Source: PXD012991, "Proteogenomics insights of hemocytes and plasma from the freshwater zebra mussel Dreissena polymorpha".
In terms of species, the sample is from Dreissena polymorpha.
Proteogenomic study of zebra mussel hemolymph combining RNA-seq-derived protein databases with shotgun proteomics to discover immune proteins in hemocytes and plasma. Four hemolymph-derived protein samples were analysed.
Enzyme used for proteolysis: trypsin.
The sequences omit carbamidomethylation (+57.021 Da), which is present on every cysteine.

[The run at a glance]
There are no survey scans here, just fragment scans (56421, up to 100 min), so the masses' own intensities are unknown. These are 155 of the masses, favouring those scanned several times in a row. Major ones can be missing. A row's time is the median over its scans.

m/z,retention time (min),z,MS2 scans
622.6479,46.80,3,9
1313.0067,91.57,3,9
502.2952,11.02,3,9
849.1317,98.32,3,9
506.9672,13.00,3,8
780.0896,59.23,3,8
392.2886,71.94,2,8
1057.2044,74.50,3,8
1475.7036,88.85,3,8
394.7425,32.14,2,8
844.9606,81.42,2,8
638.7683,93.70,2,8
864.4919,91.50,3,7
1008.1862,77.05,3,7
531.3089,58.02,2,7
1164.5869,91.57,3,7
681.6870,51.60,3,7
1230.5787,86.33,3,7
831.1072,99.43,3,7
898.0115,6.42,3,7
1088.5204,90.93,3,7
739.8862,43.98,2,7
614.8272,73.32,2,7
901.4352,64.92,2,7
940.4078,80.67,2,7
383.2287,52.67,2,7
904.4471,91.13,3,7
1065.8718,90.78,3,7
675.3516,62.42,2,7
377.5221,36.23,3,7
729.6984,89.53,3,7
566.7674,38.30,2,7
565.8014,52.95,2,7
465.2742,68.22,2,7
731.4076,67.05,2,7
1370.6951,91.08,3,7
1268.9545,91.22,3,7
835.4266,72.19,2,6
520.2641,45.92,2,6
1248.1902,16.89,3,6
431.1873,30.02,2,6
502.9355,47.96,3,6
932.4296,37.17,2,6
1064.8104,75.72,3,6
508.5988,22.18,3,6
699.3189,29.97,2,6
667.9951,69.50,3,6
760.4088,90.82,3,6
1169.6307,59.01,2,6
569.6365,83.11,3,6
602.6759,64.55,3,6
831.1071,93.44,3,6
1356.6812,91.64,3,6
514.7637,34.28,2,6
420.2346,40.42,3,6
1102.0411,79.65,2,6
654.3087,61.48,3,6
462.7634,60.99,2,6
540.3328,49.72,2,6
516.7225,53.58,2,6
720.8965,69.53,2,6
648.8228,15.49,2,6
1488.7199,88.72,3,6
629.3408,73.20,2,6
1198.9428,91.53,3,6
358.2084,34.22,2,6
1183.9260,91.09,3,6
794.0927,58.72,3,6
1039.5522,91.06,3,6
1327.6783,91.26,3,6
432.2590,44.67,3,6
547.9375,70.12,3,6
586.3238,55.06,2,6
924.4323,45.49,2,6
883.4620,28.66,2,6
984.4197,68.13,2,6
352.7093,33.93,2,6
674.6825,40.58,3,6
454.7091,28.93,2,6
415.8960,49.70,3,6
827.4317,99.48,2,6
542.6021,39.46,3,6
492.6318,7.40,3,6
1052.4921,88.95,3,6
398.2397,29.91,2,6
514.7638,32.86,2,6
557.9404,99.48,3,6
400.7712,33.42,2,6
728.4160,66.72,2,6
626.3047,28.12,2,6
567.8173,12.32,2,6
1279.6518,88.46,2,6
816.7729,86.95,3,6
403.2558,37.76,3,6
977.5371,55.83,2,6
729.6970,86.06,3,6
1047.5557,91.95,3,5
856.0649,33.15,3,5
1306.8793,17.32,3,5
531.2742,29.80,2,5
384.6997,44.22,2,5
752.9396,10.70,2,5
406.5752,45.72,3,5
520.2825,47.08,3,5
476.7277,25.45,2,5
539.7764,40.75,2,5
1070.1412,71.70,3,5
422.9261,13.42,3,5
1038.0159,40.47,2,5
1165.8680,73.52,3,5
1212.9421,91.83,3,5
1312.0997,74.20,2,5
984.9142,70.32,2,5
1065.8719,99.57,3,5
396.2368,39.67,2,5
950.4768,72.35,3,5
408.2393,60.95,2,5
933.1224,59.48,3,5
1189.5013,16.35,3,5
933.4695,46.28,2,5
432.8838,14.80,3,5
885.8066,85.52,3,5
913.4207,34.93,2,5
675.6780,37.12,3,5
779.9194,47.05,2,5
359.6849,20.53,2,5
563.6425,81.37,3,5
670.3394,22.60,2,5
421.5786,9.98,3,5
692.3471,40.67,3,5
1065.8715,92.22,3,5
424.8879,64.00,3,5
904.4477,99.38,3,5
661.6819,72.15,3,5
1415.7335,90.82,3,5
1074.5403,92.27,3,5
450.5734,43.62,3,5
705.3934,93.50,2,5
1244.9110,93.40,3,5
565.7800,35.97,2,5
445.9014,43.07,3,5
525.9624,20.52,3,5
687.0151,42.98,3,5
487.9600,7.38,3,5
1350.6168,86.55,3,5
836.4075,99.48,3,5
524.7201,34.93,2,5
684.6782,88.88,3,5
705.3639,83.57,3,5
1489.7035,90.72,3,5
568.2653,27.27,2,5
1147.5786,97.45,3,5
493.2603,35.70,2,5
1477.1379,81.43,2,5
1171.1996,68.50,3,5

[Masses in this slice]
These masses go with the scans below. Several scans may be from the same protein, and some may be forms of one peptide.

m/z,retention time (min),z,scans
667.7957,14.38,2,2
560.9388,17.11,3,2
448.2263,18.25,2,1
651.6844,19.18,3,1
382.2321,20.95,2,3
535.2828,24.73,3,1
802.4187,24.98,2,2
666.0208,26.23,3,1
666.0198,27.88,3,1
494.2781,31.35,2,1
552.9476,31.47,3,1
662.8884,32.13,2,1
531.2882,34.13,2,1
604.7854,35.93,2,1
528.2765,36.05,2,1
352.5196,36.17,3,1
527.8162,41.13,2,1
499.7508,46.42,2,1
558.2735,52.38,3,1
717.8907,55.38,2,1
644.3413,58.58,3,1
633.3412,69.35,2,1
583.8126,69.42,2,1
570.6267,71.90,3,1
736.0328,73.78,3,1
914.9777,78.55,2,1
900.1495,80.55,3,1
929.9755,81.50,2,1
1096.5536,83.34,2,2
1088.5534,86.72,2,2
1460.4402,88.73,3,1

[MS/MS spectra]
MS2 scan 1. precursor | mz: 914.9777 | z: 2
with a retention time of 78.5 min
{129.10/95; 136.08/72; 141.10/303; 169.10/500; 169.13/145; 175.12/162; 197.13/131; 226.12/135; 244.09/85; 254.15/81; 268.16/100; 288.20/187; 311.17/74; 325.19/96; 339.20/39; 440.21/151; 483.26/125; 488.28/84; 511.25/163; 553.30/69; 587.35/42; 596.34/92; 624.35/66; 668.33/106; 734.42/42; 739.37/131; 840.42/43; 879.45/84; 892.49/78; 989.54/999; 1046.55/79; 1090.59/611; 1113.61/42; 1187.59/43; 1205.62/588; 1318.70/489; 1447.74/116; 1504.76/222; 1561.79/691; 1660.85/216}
Ions assigned: y1+ (175.12), y2+ (288.20), y4+ (488.28), y5+ (587.35), y6+ (734.42), y8+ (892.49), y9+ (989.54), y10+ (1090.59), y11+ (1205.62), y12+ (1318.70), y13+ (1447.74), y14+ (1504.76), y15+ (1561.79), y16+ (1660.85), y17++ (879.45), b2+ (169.10), b3+ (268.16), b4+ (325.19), b6+ (511.25), b8+ (739.37), b9+ (840.42), y11-H2O+ (1187.59), a2+ (141.10), internal PV-CO (169.13), internal PV (197.13), internal GGE (244.09), internal PVG (254.15), internal PVGG (311.17), internal PVGGE (440.21), internal PVGGEL (553.30)
Sequence: APVGGELDTPASFVAELR
Assignment confidence: 99%
From: Diaphanous (DPMN_113377, A0A9D4KIK3)

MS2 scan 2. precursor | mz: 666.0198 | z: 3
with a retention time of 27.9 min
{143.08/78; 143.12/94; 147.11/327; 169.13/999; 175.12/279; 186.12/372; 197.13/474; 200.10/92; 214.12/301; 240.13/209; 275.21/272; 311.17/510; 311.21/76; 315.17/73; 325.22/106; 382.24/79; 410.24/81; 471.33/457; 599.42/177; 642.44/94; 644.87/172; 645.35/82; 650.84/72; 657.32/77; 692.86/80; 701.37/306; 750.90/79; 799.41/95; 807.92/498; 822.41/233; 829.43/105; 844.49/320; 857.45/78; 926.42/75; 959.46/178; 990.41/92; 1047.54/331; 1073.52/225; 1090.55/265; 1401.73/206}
Ions assigned: no assignments
Sequence: not identified

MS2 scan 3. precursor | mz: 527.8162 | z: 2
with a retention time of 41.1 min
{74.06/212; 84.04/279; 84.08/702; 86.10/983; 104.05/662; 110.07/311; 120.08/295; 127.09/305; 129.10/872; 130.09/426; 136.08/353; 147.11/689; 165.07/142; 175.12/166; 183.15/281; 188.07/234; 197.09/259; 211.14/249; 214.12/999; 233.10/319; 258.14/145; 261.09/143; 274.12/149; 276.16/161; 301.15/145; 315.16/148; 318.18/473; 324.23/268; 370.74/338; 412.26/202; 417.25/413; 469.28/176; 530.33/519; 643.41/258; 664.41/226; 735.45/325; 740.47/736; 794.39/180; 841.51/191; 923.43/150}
Ions assigned: y1+ (147.11), y3+ (318.18), y4+ (417.25), y5+ (530.33), y6+ (643.41), y7+ (740.47), y7++ (370.74), y8+ (841.51), b2+ (214.12), b3+ (315.16), y1-H2O+ (129.10), y1-NH3+ (130.09), y3-NH3+ (301.15), y8-H2O++ (412.26), y9-H2O++ (469.28), b2-NH3+ (197.09), internal PI-CO (183.15), internal PI (211.14), internal PIL (324.23), immonium T (74.06), immonium K-NH3 (84.08), immonium L/I (86.10)
Sequence: VNTPILVNGK
Assignment confidence: 99%
From: Glucose-6-phosphate isomerase (DPMN_173383, A0A9D4E2K9)

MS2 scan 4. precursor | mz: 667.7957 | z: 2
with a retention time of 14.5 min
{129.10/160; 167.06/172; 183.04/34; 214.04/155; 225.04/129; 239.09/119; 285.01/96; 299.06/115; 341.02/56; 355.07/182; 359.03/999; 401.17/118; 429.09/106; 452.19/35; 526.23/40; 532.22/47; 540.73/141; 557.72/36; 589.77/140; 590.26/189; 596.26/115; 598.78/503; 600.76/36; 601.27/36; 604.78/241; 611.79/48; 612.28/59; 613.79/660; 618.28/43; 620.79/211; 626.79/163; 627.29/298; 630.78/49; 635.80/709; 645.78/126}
Ions assigned: no assignments
Sequence: unidentified

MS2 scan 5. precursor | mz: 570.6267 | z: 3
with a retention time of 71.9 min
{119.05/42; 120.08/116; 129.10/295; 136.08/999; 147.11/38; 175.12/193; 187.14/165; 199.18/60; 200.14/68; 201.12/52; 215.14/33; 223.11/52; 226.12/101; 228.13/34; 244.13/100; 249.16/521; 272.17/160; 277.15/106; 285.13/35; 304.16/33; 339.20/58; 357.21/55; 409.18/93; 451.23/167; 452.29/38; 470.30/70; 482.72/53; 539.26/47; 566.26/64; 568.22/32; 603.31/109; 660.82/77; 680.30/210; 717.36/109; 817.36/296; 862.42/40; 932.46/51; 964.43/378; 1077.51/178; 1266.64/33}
Ions assigned: y1+ (175.12), y2+ (304.16), y3+ (451.23), y3++ (226.12), y4+ (566.26), y5+ (680.30), y6+ (817.36), y6++ (409.18), y7+ (964.43), y7++ (482.72), y8+ (1077.51), y8++ (539.26), y9++ (603.31), y10++ (660.82), y11++ (717.36), b2+ (277.15), a2+ (249.16), internal DK (244.13), internal FH (285.13), internal LDK (357.21), internal LLDK (470.30), immonium F (120.08), immonium Y (136.08)
Sequence: YLLDKLFHNDFER
Assignment confidence: 99%
From: Uncharacterized protein (DPMN_109177, A0A9D4QLQ9)

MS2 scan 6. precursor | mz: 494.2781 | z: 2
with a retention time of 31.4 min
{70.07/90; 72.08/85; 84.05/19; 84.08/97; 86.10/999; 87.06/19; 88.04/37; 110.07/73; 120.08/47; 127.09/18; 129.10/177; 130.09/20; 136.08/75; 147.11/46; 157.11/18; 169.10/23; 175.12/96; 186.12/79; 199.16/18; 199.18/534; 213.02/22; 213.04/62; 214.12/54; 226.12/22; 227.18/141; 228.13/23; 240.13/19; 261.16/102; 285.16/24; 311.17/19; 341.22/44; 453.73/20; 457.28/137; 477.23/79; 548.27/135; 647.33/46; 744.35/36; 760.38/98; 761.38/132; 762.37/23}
Ions assigned: y1+ (147.11), y2+ (261.16), y4+ (477.23), y5+ (548.27), y6+ (647.33), y7+ (761.38), b2+ (227.18), b3+ (341.22), y1-H2O+ (129.10), y1-NH3+ (130.09), y7-NH3+ (744.35), a2+ (199.18), internal NV-CO (186.12), internal NV (214.12), internal LN (228.13), internal NVA (285.16), immonium V (72.08), immonium E-H2O (84.05), immonium K-NH3 (84.08), immonium L/I (86.10), immonium N (87.06)
Sequence: LLNVASENK
Assignment confidence: 99%
From: Uncharacterized protein (DPMN_109177, A0A9D4QLQ9)

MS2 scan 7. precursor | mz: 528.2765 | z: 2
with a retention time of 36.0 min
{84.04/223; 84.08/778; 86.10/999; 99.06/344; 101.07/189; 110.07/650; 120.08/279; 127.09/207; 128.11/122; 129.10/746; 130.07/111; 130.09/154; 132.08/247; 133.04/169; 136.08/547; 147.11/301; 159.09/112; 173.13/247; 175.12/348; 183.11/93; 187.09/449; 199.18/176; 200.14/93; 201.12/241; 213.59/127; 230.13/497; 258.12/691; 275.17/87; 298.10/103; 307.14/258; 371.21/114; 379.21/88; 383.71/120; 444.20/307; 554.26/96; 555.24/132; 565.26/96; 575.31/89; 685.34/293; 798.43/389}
Ions assigned: y1+ (147.11), y2+ (307.14), y3+ (444.20), y5+ (685.34), y6+ (798.43), b2+ (258.12), b3+ (371.21), y1-H2O+ (129.10), y1-NH3+ (130.09), y4-NH3+ (555.24), a2+ (230.13), internal HC (298.10), internal LQH (379.21), immonium Q-NH3 (84.04), immonium K-NH3 (84.08), immonium L/I (86.10), immonium Q (101.07), immonium H (110.07), immonium C(cam) (133.04), immonium W (159.09)
Sequence: AWLLQHCK
Assignment confidence: 99%
From: Glucose-6-phosphate isomerase (DPMN_173383, A0A9D4E2K9)

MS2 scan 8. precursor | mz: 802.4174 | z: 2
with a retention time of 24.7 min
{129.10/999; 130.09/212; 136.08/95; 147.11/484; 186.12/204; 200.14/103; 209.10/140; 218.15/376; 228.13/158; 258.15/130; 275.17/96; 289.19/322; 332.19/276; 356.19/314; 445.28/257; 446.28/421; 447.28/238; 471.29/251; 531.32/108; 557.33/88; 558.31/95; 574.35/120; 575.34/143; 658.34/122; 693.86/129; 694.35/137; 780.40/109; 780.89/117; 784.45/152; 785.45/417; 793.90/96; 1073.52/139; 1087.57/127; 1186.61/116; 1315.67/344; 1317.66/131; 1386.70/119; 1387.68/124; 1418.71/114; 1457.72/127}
Ions assigned: y1+ (147.11), y2+ (218.15), y3+ (289.19), y5+ (531.32), y10+ (1087.57), y12+ (1317.66), y13+ (1418.71), b2+ (186.12), b10+ (1073.52), b11+ (1186.61), b12+ (1315.67), b12++ (658.34), b13+ (1386.70), b13++ (693.86), b14+ (1457.72), y1-H2O+ (129.10), y1-NH3+ (130.09), y2-H2O+ (200.14), parent-NH3++ (793.90), b13++ iso1 (694.35)
Sequence: GKTTEEARAELEAAK
Assignment confidence: 99%
From: Glucose-6-phosphate isomerase (DPMN_173383, A0A9D4E2K9)

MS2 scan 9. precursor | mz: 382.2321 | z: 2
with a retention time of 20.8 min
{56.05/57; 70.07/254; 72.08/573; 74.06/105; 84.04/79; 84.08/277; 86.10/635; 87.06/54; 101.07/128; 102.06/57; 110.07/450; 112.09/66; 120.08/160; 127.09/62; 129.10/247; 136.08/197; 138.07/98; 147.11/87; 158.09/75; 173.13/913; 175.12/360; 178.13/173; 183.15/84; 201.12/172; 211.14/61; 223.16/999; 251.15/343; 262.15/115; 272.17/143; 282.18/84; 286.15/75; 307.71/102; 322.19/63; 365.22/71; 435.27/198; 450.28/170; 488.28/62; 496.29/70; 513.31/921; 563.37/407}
Ions assigned: y1+ (175.12), y5+ (513.31), b2+ (251.15), y1-NH3+ (158.09), y3-NH3+ (286.15), y5-NH3+ (496.29), a2+ (223.16), internal IP-CO (183.15), internal IP (211.14), internal PIA (282.18), immonium P (70.07), immonium L/I (86.10), immonium H (110.07), immonium R-NH3 (112.09)
Sequence: HIPIAGR
Assignment confidence: 30%
Could also be: anything else 70%
From: Actin-related protein 3 (DPMN_061012, A0A9D4C722), if the peptide is right

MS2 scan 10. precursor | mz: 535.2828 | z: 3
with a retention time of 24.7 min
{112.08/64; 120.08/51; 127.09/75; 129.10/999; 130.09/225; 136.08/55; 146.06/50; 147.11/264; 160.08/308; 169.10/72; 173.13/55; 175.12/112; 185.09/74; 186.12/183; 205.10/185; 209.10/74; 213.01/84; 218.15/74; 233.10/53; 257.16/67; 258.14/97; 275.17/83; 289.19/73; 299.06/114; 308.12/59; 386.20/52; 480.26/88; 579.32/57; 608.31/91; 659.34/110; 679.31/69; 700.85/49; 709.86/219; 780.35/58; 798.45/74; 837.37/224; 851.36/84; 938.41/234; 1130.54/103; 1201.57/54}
Same neutral mass as scan 8, in a different charge state and at about the same time. Shared peaks include scan 8's b2+, y1+, y2+ and y3+.
Ions assigned: y1+ (147.11), y2+ (218.15), y3+ (289.19), y12++ (659.34), y13++ (709.86), b2+ (186.12), y1-H2O+ (129.10), y1-NH3+ (130.09), y13-H2O++ (700.85), b2-NH3+ (169.10)
Sequence: GKTTEEARAELEAAK
Assignment confidence: 90%
From: Glucose-6-phosphate isomerase (DPMN_173383, A0A9D4E2K9)

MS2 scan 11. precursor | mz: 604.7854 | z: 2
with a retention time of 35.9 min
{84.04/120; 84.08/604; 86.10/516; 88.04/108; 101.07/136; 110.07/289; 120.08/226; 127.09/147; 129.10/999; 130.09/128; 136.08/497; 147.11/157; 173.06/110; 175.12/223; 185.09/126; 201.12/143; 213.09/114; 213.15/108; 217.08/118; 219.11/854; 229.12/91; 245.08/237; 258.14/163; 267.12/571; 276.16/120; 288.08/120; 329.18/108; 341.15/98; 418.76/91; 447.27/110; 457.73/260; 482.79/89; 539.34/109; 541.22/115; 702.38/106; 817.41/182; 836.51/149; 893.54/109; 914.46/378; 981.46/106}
Ions assigned: y1+ (147.11), y6+ (702.38), y7+ (817.41), y8+ (914.46), y8++ (457.73), y1-H2O+ (129.10), y1-NH3+ (130.09), a2+ (267.12), internal PDQ (341.15), internal PDQEA (541.22), immonium E-H2O (84.04), immonium K-NH3 (84.08), immonium L/I (86.10), immonium D (88.04), immonium Q (101.07), immonium Y (136.08)
Sequence: YMPDQEALNK
Assignment confidence: 90%
From: Diaphanous (DPMN_113377, A0A9D4KIK3)

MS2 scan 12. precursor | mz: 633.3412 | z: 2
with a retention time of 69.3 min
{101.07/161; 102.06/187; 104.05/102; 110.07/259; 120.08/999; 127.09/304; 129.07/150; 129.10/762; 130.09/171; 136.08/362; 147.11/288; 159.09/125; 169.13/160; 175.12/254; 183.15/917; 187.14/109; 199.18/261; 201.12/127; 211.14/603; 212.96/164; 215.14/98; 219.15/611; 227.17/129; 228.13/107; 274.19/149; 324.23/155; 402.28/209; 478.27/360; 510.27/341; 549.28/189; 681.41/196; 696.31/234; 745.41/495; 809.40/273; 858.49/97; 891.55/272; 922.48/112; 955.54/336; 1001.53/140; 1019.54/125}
Ions assigned: y1+ (175.12), y5+ (549.28), y6+ (696.31), y7+ (809.40), y8+ (922.48), y9+ (1019.54), y9++ (510.27), y7-CH4SO+ (745.41), y8-CH4SO+ (858.49), y9-CH4SO+ (955.54), y9-CH4SO++ (478.27), a2+ (219.15), internal GLG (228.13), internal PII (324.23), immonium M (104.05), immonium F (120.08)
Sequence: FVPIIM(ox)GLGM(ox)R
Assignment confidence: 99%
From: Diaphanous (DPMN_113377, A0A9D4KIK3)

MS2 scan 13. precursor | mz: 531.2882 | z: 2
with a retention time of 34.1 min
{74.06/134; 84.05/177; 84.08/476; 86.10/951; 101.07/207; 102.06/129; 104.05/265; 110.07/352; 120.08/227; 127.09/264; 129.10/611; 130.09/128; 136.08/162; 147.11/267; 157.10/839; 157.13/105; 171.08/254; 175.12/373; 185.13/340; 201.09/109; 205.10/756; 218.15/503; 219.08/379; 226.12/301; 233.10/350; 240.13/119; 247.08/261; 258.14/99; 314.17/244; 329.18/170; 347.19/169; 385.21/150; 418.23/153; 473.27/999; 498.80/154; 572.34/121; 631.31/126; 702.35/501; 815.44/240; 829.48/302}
Ions assigned: y1+ (147.11), y4+ (473.27), y5+ (572.34), y8+ (829.48), b2+ (233.10), y1-H2O+ (129.10), y1-NH3+ (130.09), a1+ (74.06), a2+ (205.10), internal ASV-H2O (240.13), internal ASV (258.14), immonium Q-NH3 (84.05), immonium K-NH3 (84.08), immonium Q (101.07), immonium M (104.05)
Sequence: TMASVVPQTK
Assignment confidence: 90%
From: Uncharacterized protein (DPMN_109177, A0A9D4QLQ9)

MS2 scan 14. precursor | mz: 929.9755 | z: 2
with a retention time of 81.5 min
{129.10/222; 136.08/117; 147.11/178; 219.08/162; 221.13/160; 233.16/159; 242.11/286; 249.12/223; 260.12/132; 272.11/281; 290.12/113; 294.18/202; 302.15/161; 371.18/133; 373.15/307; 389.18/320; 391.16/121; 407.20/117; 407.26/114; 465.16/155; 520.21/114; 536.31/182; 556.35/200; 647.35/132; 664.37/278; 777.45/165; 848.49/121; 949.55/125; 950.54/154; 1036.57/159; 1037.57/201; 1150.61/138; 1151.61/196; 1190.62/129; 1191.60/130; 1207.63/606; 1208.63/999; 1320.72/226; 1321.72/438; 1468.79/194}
Ions assigned: no assignments
Sequence: unknown

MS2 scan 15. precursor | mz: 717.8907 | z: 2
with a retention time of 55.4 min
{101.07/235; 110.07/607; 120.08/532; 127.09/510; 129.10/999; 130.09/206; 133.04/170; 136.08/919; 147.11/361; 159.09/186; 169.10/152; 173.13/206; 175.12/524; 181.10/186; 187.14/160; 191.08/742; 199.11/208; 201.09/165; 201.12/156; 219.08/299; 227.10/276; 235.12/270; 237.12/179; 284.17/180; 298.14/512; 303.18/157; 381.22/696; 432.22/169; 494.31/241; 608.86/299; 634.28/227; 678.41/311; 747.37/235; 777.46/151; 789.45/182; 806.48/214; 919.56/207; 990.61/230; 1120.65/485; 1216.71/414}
Ions assigned: y1+ (147.11), y2+ (284.17), y3+ (381.22), y4+ (494.31), y7+ (806.48), y8+ (919.56), y9+ (990.61), y11+ (1216.71), y11++ (608.86), b2+ (219.08), y1-H2O+ (129.10), y1-NH3+ (130.09), y7-NH3+ (789.45), a2+ (191.08), internal APE (298.14), immonium Q (101.07), immonium H (110.07)
Sequence: M(ox)APEAIQAILPHK
Assignment confidence: 99%
From: Glucose-6-phosphate isomerase (DPMN_173383, A0A9D4E2K9)

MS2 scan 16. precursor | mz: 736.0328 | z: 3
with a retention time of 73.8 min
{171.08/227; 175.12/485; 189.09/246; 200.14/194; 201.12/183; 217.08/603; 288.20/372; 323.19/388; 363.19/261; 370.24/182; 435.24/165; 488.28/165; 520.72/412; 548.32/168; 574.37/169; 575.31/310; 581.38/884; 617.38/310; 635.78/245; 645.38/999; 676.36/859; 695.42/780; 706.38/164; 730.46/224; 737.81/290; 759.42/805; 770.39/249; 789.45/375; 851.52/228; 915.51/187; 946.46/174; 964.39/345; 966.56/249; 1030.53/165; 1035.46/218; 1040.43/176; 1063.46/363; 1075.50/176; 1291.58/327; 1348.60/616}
Ions assigned: y1+ (175.12), y2+ (288.20), y3+ (435.24), y4+ (548.32), y5+ (645.38), y5++ (323.19), y6+ (759.42), y8+ (915.51), y9+ (1030.53), b2+ (217.08), b8+ (964.39), b9+ (1063.46), b11+ (1291.58), b12+ (1348.60), y5-CH4SO+ (581.38), y6-CH4SO+ (695.42), a2+ (189.09)
Sequence: TDEEFGREVLDGVNPIM(ox)IR
Assignment confidence: 99%
From: Uncharacterized protein (DPMN_109177, A0A9D4QLQ9)

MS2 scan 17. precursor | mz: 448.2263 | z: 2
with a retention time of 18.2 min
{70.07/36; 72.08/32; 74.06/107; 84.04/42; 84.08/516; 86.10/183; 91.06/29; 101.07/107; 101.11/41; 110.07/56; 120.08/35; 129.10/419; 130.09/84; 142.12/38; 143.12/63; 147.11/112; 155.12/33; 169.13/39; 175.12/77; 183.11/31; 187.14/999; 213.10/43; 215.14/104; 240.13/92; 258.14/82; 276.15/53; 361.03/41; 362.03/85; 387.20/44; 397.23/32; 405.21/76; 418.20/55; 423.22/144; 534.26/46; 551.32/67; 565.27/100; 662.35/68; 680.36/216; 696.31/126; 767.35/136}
Ions assigned: y1+ (175.12), y4+ (418.20), y5+ (565.27), y6+ (696.31), y7+ (767.35), b2-NH3+ (183.11), a1+ (101.11), immonium E-H2O (84.04), immonium K-NH3 (84.08), immonium F (120.08)
Sequence: KAMFGGER
Assignment confidence: 90%
From: Glucose-6-phosphate isomerase (DPMN_173383, A0A9D4E2K9)

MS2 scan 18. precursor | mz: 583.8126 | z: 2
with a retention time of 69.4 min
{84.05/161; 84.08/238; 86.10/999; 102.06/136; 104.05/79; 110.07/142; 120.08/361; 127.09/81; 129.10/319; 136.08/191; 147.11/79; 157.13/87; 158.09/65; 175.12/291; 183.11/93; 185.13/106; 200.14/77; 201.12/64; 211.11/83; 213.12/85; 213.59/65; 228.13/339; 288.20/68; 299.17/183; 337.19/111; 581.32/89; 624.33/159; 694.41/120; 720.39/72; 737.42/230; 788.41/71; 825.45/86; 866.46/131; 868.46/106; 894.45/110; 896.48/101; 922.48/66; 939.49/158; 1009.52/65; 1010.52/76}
Ions assigned: y1+ (175.12), y4+ (624.33), y5+ (737.42), y6+ (868.46), y7+ (939.49), b2+ (228.13), b3+ (299.17), y1-NH3+ (158.09), y5-NH3+ (720.39), b2-NH3+ (211.11), a2+ (200.14), immonium L/I (86.10), immonium M (104.05), immonium F (120.08)
Sequence: LNAMLFK(carb)MR
Assignment confidence: 85%
Could also be: anything else 15%
From: Diaphanous (DPMN_113377, A0A9D4KIK3)

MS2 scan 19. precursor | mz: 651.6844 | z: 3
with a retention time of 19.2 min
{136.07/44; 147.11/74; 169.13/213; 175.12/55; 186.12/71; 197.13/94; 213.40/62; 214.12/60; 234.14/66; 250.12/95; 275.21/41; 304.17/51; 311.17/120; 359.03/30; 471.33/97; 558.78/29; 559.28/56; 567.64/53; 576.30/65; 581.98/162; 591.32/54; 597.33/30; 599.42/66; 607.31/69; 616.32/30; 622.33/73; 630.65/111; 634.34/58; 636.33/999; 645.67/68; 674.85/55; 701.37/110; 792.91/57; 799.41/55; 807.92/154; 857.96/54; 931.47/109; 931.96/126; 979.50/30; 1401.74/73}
Ions assigned: y1+ (147.11), y2+ (275.21), y4+ (471.33), y5+ (599.42), y12+ (1401.74), y12++ (701.37), y14++ (807.92), y14-NH3++ (799.41), b7-NH3+ (636.33), internal PV-CO (169.13), internal VN-CO (186.12), internal PV (197.13), internal VN (214.12), internal PVN (311.17)
Sequence: AAPVNVTSEQNQDKPVKK
Assignment confidence: 90%
From: Diaphanous (DPMN_113377, A0A9D4KIK3)

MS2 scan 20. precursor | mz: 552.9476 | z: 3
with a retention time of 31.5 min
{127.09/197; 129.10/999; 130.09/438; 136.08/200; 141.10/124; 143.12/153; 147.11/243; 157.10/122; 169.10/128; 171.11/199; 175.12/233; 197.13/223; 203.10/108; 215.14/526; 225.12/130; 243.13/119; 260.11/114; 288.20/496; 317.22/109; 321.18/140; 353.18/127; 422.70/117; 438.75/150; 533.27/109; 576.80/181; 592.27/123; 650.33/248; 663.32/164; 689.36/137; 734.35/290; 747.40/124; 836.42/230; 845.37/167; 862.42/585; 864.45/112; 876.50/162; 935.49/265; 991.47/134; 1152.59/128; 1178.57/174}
Ions assigned: no assignments
Sequence: no reliable match

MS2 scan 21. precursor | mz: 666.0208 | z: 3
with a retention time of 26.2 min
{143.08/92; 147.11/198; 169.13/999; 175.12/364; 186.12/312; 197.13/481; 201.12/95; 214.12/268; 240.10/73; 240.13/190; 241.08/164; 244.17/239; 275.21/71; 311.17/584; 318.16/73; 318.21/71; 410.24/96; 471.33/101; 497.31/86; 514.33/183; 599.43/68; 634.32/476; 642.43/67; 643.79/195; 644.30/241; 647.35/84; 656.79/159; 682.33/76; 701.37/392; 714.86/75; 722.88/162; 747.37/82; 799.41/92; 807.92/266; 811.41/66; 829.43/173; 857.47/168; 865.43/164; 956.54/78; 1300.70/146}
Ions assigned: no assignments
Sequence: no peptide assigned

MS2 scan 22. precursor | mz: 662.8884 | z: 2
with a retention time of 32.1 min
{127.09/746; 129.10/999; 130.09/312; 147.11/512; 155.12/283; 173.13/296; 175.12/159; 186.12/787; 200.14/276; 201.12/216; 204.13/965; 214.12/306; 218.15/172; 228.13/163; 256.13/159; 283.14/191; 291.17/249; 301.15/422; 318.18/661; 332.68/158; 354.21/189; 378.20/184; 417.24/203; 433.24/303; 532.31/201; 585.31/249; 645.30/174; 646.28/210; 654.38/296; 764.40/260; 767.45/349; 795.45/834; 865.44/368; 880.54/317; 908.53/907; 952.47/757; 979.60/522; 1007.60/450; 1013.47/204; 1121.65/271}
Against scan 3, this peptide measures about 270.14 Da heavier. The peaks in common include scan 3's y1+, y3+ and y4+. Shifted by that mass: scan 3's b3+ to 585.31 (b5+ here).
Ions assigned: y1+ (147.11), y2+ (204.13), y3+ (318.18), y4+ (417.24), b5+ (585.31), b7+ (795.45), b8+ (908.53), b9+ (1007.60), b10+ (1121.65), y1-H2O+ (129.10), y1-NH3+ (130.09), y2-H2O+ (186.12), y3-NH3+ (301.15), b6-H2O++ (332.68), a7+ (767.45), a8+ (880.54), a9+ (979.60), parent-NH3++ (654.38), internal VN (214.12)
Sequence: NRVNTPILVNGK
Assignment confidence: 98%
From: Glucose-6-phosphate isomerase (DPMN_173383, A0A9D4E2K9)

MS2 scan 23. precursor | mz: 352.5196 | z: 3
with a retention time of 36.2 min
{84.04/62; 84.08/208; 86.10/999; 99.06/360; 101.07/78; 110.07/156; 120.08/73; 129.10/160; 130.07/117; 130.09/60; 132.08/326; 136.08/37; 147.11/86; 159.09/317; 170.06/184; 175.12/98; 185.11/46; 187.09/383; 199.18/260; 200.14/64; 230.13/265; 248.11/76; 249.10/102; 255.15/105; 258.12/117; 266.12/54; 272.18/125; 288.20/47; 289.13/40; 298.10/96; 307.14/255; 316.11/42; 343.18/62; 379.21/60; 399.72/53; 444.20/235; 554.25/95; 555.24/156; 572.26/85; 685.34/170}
The same neutral mass as scan 7, at another charge and at about the same time. Shared peaks include that scan's b2+, y1+, y2+, y3+ and y5+.
Ions assigned: y1+ (147.11), y2+ (307.14), y3+ (444.20), y4+ (572.26), y5+ (685.34), y5++ (343.18), y6++ (399.72), b2+ (258.12), y1-H2O+ (129.10), y1-NH3+ (130.09), y2-H2O+ (289.13), y4-H2O+ (554.25), y4-NH3+ (555.24), a2+ (230.13), internal QH (266.12), internal HC (298.10), internal LQH (379.21), immonium Q-NH3 (84.04), immonium K-NH3 (84.08), immonium L/I (86.10), immonium Q (101.07), immonium H (110.07), immonium W (159.09)
Sequence: AWLLQHCK
Assignment confidence: 99%
From: Glucose-6-phosphate isomerase (DPMN_173383, A0A9D4E2K9)

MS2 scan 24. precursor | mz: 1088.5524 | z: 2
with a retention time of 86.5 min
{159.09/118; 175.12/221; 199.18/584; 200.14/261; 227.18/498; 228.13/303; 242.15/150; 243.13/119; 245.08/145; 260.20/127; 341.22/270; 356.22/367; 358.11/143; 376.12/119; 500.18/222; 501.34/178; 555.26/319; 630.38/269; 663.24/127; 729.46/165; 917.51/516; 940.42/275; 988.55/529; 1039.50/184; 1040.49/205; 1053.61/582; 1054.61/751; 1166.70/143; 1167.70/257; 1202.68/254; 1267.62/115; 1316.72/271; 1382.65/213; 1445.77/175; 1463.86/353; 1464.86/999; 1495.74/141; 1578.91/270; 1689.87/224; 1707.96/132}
Ions assigned: y2+ (260.20), y4+ (501.34), y5+ (630.38), y8+ (917.51), y9+ (988.55), y11+ (1202.68), y12+ (1316.72), y13+ (1445.77), b2+ (227.18), b3+ (356.22), a2+ (199.18), internal EMD-H2O (358.11), internal EMD (376.12)
Sequence: IIEMDEENLTAGMVEQLLK
Assignment confidence: 99%
From: Diaphanous (DPMN_113377, A0A9D4KIK3)

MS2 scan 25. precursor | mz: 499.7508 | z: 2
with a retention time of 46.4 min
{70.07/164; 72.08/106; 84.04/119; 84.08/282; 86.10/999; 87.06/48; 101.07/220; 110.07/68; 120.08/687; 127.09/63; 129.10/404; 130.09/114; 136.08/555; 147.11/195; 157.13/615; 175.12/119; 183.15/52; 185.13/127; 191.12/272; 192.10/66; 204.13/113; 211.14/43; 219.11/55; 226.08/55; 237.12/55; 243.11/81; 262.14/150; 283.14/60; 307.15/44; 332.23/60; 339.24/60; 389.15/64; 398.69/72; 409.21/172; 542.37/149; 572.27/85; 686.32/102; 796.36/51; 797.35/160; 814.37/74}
Ions assigned: y1+ (147.11), y2+ (262.14), y3+ (409.21), y4+ (572.27), y5+ (686.32), y6+ (814.37), b2+ (185.13), y1-H2O+ (129.10), y1-NH3+ (130.09), y6-H2O+ (796.36), y6-NH3+ (797.35), y6-H2O++ (398.69), a2+ (157.13), internal QN (243.11), immonium Q-NH3 (84.04), immonium K-NH3 (84.08), immonium L/I (86.10), immonium N (87.06), immonium Q (101.07), immonium F (120.08), immonium Y (136.08)
Sequence: ALQNYFDK
Assignment confidence: 99%
From: Glucose-6-phosphate isomerase (DPMN_173383, A0A9D4E2K9)

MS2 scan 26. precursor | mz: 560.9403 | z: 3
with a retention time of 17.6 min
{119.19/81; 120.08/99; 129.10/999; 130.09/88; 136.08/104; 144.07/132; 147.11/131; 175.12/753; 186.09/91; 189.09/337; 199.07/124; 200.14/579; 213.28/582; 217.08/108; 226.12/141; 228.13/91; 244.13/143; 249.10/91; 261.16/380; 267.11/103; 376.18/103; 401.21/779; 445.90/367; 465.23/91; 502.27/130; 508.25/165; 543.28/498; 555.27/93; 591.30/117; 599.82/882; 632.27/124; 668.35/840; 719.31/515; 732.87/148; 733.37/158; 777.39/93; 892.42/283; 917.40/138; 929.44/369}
Ions assigned: y1+ (175.12), y4+ (502.27), y8+ (929.44), y8++ (465.23), y9++ (543.28), y10++ (599.82), y11++ (668.35), y11+++ (445.90), y12++ (732.87), b2+ (217.08), y10-NH3++ (591.30), b2-H2O+ (199.07), a2+ (189.09), parent-NH3+++ (555.27), internal EH-H2O (249.10), internal EH (267.11), y12++ iso1 (733.37)
Sequence: DTEHIRPNSENVNR
Assignment confidence: 99%
From: Uncharacterized protein (DPMN_185132, A0A9D4DLL6)

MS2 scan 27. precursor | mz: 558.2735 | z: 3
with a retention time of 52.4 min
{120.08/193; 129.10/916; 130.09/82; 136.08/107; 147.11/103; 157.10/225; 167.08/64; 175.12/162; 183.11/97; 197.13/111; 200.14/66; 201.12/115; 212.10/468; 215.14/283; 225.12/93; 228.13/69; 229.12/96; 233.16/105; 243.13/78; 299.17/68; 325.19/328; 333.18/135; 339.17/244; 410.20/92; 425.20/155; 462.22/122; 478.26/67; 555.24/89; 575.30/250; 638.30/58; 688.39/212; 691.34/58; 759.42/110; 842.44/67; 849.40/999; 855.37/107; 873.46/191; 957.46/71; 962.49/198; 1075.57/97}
Ions assigned: y1+ (175.12), y4+ (638.30), y6+ (849.40), y6++ (425.20), y7+ (962.49), y8+ (1075.57), b2+ (157.10), a2+ (129.10), internal NL-CO (200.14), internal PN (212.10), internal NL (228.13), internal PNL (325.19), immonium Y (136.08)
Sequence: GVDDPNLLPNYHYR
Assignment confidence: 90%
From: Uncharacterized protein (DPMN_109177, A0A9D4QLQ9)

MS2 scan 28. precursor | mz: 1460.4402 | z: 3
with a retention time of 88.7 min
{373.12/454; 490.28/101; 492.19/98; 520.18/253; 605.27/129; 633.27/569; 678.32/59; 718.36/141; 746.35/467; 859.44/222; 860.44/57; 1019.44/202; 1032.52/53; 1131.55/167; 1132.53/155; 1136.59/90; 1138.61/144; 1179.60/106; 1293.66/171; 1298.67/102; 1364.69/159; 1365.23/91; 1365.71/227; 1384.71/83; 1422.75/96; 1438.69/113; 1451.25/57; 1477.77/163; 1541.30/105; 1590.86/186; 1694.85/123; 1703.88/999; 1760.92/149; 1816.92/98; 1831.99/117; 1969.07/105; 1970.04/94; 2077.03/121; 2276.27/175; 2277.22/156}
Ions assigned: y4+ (490.28), y10+ (1179.60), y11+ (1293.66), y12+ (1364.69), y13+ (1477.77), y14+ (1590.86), y16+ (1831.99), y17+ (1969.07), y20+ (2276.27), y20++ (1138.61), y24++ (1365.23), y27++ (1541.30), y30++ (1703.88), y36+++ (1384.71), b6+ (746.35), b7+ (859.44), b25++ (1451.25), y30-H2O++ (1694.85), b17-H2O+ (1970.04), a6+ (718.36), internal PCD (373.12), internal PCDF (520.18), internal PCDFL (633.27), internal PVETHN (678.32)
Sequence: LIPCDFLIPVETHNPIQDGLHHQILLANFLAQTEALMR selected as M+1
Assignment confidence: 90%
From: Glucose-6-phosphate isomerase (DPMN_173383, A0A9D4E2K9)

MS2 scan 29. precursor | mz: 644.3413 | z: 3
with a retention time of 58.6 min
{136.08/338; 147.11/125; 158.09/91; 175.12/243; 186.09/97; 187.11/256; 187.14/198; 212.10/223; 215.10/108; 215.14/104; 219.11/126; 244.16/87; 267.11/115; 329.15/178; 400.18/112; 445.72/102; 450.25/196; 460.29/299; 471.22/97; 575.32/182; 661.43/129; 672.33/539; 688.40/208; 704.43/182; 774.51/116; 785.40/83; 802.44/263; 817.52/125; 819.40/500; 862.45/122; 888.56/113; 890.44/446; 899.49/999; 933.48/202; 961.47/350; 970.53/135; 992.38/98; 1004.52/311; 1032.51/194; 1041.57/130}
Ions assigned: y1+ (175.12), y4+ (460.29), y5+ (575.32), y6+ (688.40), y7+ (802.44), y8+ (899.49), y8++ (450.25), y9+ (970.53), y10+ (1041.57), b6+ (672.33), b7+ (819.40), b8+ (890.44), b8++ (445.72), b9+ (961.47), b10+ (1032.51), y1-NH3+ (158.09), a8+ (862.45), a9+ (933.48), a10+ (1004.52), internal TI-CO (187.14), internal PN (212.10), internal TI (215.14), internal FA (219.11)
Sequence: RLESGEFAAAPNLDTIAR
Assignment confidence: 90%
From: Nuclear pore complex protein Nup85 (DPMN_026469, A0A9D4LR74)

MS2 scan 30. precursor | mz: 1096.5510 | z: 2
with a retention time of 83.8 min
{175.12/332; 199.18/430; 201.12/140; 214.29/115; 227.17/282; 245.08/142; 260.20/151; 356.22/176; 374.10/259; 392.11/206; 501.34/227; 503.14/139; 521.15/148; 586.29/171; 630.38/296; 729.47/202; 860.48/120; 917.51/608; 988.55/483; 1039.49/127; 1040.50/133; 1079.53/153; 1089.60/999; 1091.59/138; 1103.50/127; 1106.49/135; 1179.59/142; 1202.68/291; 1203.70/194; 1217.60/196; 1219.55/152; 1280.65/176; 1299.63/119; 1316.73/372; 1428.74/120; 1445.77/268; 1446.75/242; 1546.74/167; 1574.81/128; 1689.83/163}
Against scan 24, this peptide measures about 16.00 Da heavier. Recurring here: that scan's y2+, y4+, y5+, y8+, y9+, y11+, y12+ and y13+.
Ions assigned: y2+ (260.20), y4+ (501.34), y5+ (630.38), y7+ (860.48), y8+ (917.51), y9+ (988.55), y10+ (1089.60), y11+ (1202.68), y12+ (1316.73), y13+ (1445.77), y14+ (1574.81), y15+ (1689.83), b2+ (227.17), b3+ (356.22), b9+ (1103.50), y13-NH3+ (1428.74), b9-CH4SO+ (1039.49), a2+ (199.18), internal DE (245.08), internal EM(ox)D-H2O (374.10), internal EM(ox)D (392.11), internal EM(ox)DE (521.15), b9-CH4SO+ iso1 (1040.50)
Sequence: IIEM(ox)DEENLTAGMVEQLLK
Assignment confidence: 90%
From: Diaphanous (DPMN_113377, A0A9D4KIK3)

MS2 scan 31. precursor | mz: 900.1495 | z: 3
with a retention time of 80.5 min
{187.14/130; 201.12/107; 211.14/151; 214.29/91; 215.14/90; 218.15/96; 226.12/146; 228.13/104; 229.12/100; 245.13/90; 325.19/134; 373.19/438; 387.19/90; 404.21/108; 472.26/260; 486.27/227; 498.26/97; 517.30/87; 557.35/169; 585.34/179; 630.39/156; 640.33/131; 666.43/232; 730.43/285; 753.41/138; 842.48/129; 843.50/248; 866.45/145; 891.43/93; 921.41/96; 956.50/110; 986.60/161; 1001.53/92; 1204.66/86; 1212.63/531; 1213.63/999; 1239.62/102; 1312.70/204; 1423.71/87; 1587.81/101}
Ions assigned: y3+ (404.21), y4+ (517.30), y5+ (630.39), y9+ (986.60), y16++ (866.45), b2+ (215.14), y3-NH3+ (387.19), a2+ (187.14)
Sequence: TLPGGISVEIPQGGENYGSLVLIQEK
Assignment confidence: 60%
Could also be: anything else 40%
From: Uncharacterized protein (DPMN_109177, A0A9D4QLQ9), if the peptide is right
Apparently also in the isolation window: IPFQVPDSAPWIEVAK/2 at m/z 898.98, with b2+ (211.14), y2+ (218.15), b4+ (486.27), b5+ (585.34), y7+ (842.48), y11+ (1212.63)

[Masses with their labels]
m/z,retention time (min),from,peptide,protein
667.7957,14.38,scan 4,not assigned,-
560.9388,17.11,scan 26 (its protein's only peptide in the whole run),DTEHIRPNSENVNR,Uncharacterized protein (A0A9D4DLL6) (rests on one peptide)
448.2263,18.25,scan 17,KAMFGGER,Glucose-6-phosphate isomerase (A0A9D4E2K9)
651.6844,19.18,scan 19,AAPVNVTSEQNQDKPVKK,Diaphanous (A0A9D4KIK3)
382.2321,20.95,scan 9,HIPIAGR (only a guess),"Actin-related protein 3 (A0A9D4C722), if the peptide is right"
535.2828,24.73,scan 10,GKTTEEARAELEAAK,Glucose-6-phosphate isomerase (A0A9D4E2K9)
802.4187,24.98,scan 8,GKTTEEARAELEAAK,Glucose-6-phosphate isomerase (A0A9D4E2K9)
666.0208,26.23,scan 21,not assigned,-
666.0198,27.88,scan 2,not assigned,-
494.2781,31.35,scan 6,LLNVASENK,Uncharacterized protein (A0A9D4QLQ9)
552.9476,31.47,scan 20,not assigned,-
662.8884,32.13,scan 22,NRVNTPILVNGK,Glucose-6-phosphate isomerase (A0A9D4E2K9)
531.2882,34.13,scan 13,TMASVVPQTK,Uncharacterized protein (A0A9D4QLQ9)
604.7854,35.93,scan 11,YMPDQEALNK,Diaphanous (A0A9D4KIK3)
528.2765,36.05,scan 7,AWLLQHCK,Glucose-6-phosphate isomerase (A0A9D4E2K9)
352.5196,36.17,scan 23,AWLLQHCK,Glucose-6-phosphate isomerase (A0A9D4E2K9)
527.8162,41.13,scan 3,VNTPILVNGK,Glucose-6-phosphate isomerase (A0A9D4E2K9)
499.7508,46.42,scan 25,ALQNYFDK,Glucose-6-phosphate isomerase (A0A9D4E2K9)
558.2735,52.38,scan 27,GVDDPNLLPNYHYR,Uncharacterized protein (A0A9D4QLQ9)
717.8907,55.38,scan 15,M(ox)APEAIQAILPHK,Glucose-6-phosphate isomerase (A0A9D4E2K9)
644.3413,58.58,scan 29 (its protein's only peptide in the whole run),RLESGEFAAAPNLDTIAR,Nuclear pore complex protein Nup85 (A0A9D4LR74) (rests on one peptide)
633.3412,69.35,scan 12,FVPIIM(ox)GLGM(ox)R,Diaphanous (A0A9D4KIK3)
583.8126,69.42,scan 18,LNAMLFK(carb)MR,Diaphanous (A0A9D4KIK3)
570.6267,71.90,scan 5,YLLDKLFHNDFER,Uncharacterized protein (A0A9D4QLQ9)
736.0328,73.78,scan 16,TDEEFGREVLDGVNPIM(ox)IR,Uncharacterized protein (A0A9D4QLQ9)
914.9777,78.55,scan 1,APVGGELDTPASFVAELR,Diaphanous (A0A9D4KIK3)
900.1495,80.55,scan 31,TLPGGISVEIPQGGENYGSLVLIQEK (uncertain),"Uncharacterized protein (A0A9D4QLQ9), if the peptide is right"
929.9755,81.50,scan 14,not assigned,-
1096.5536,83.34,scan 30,IIEM(ox)DEENLTAGMVEQLLK,Diaphanous (A0A9D4KIK3)
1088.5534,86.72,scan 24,IIEMDEENLTAGMVEQLLK,Diaphanous (A0A9D4KIK3)
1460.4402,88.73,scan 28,LIPCDFLIPVETHNPIQDGLHHQILLANFLAQTEALMR selected as M+1,Glucose-6-phosphate isomerase (A0A9D4E2K9)

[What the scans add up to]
- Scans 1, 11, 12, 18, 19, 24 and 30: 6 peptides of Diaphanous (DPMN_113377, A0A9D4KIK3). These scans cover residues 29-46, 429-439, 861-878, 911-939 and 970-978 of its 1213 residues.
- Scans 3, 7, 8, 10, 15, 17, 22, 23, 25 and 28: 8 peptides of Glucose-6-phosphate isomerase (DPMN_173383, A0A9D4E2K9). These scans cover residues 17-24, 87-94, 110-121, 231-238 and 406-471 of its 559 residues.
- Scans 5, 6, 13, 16 and 27: 5 peptides of Uncharacterized protein (DPMN_109177, A0A9D4QLQ9). These scans cover residues 248-256, 392-404, 565-574, 587-605 and 815-828 of its 1032 residues. Scan 31 may belong here too.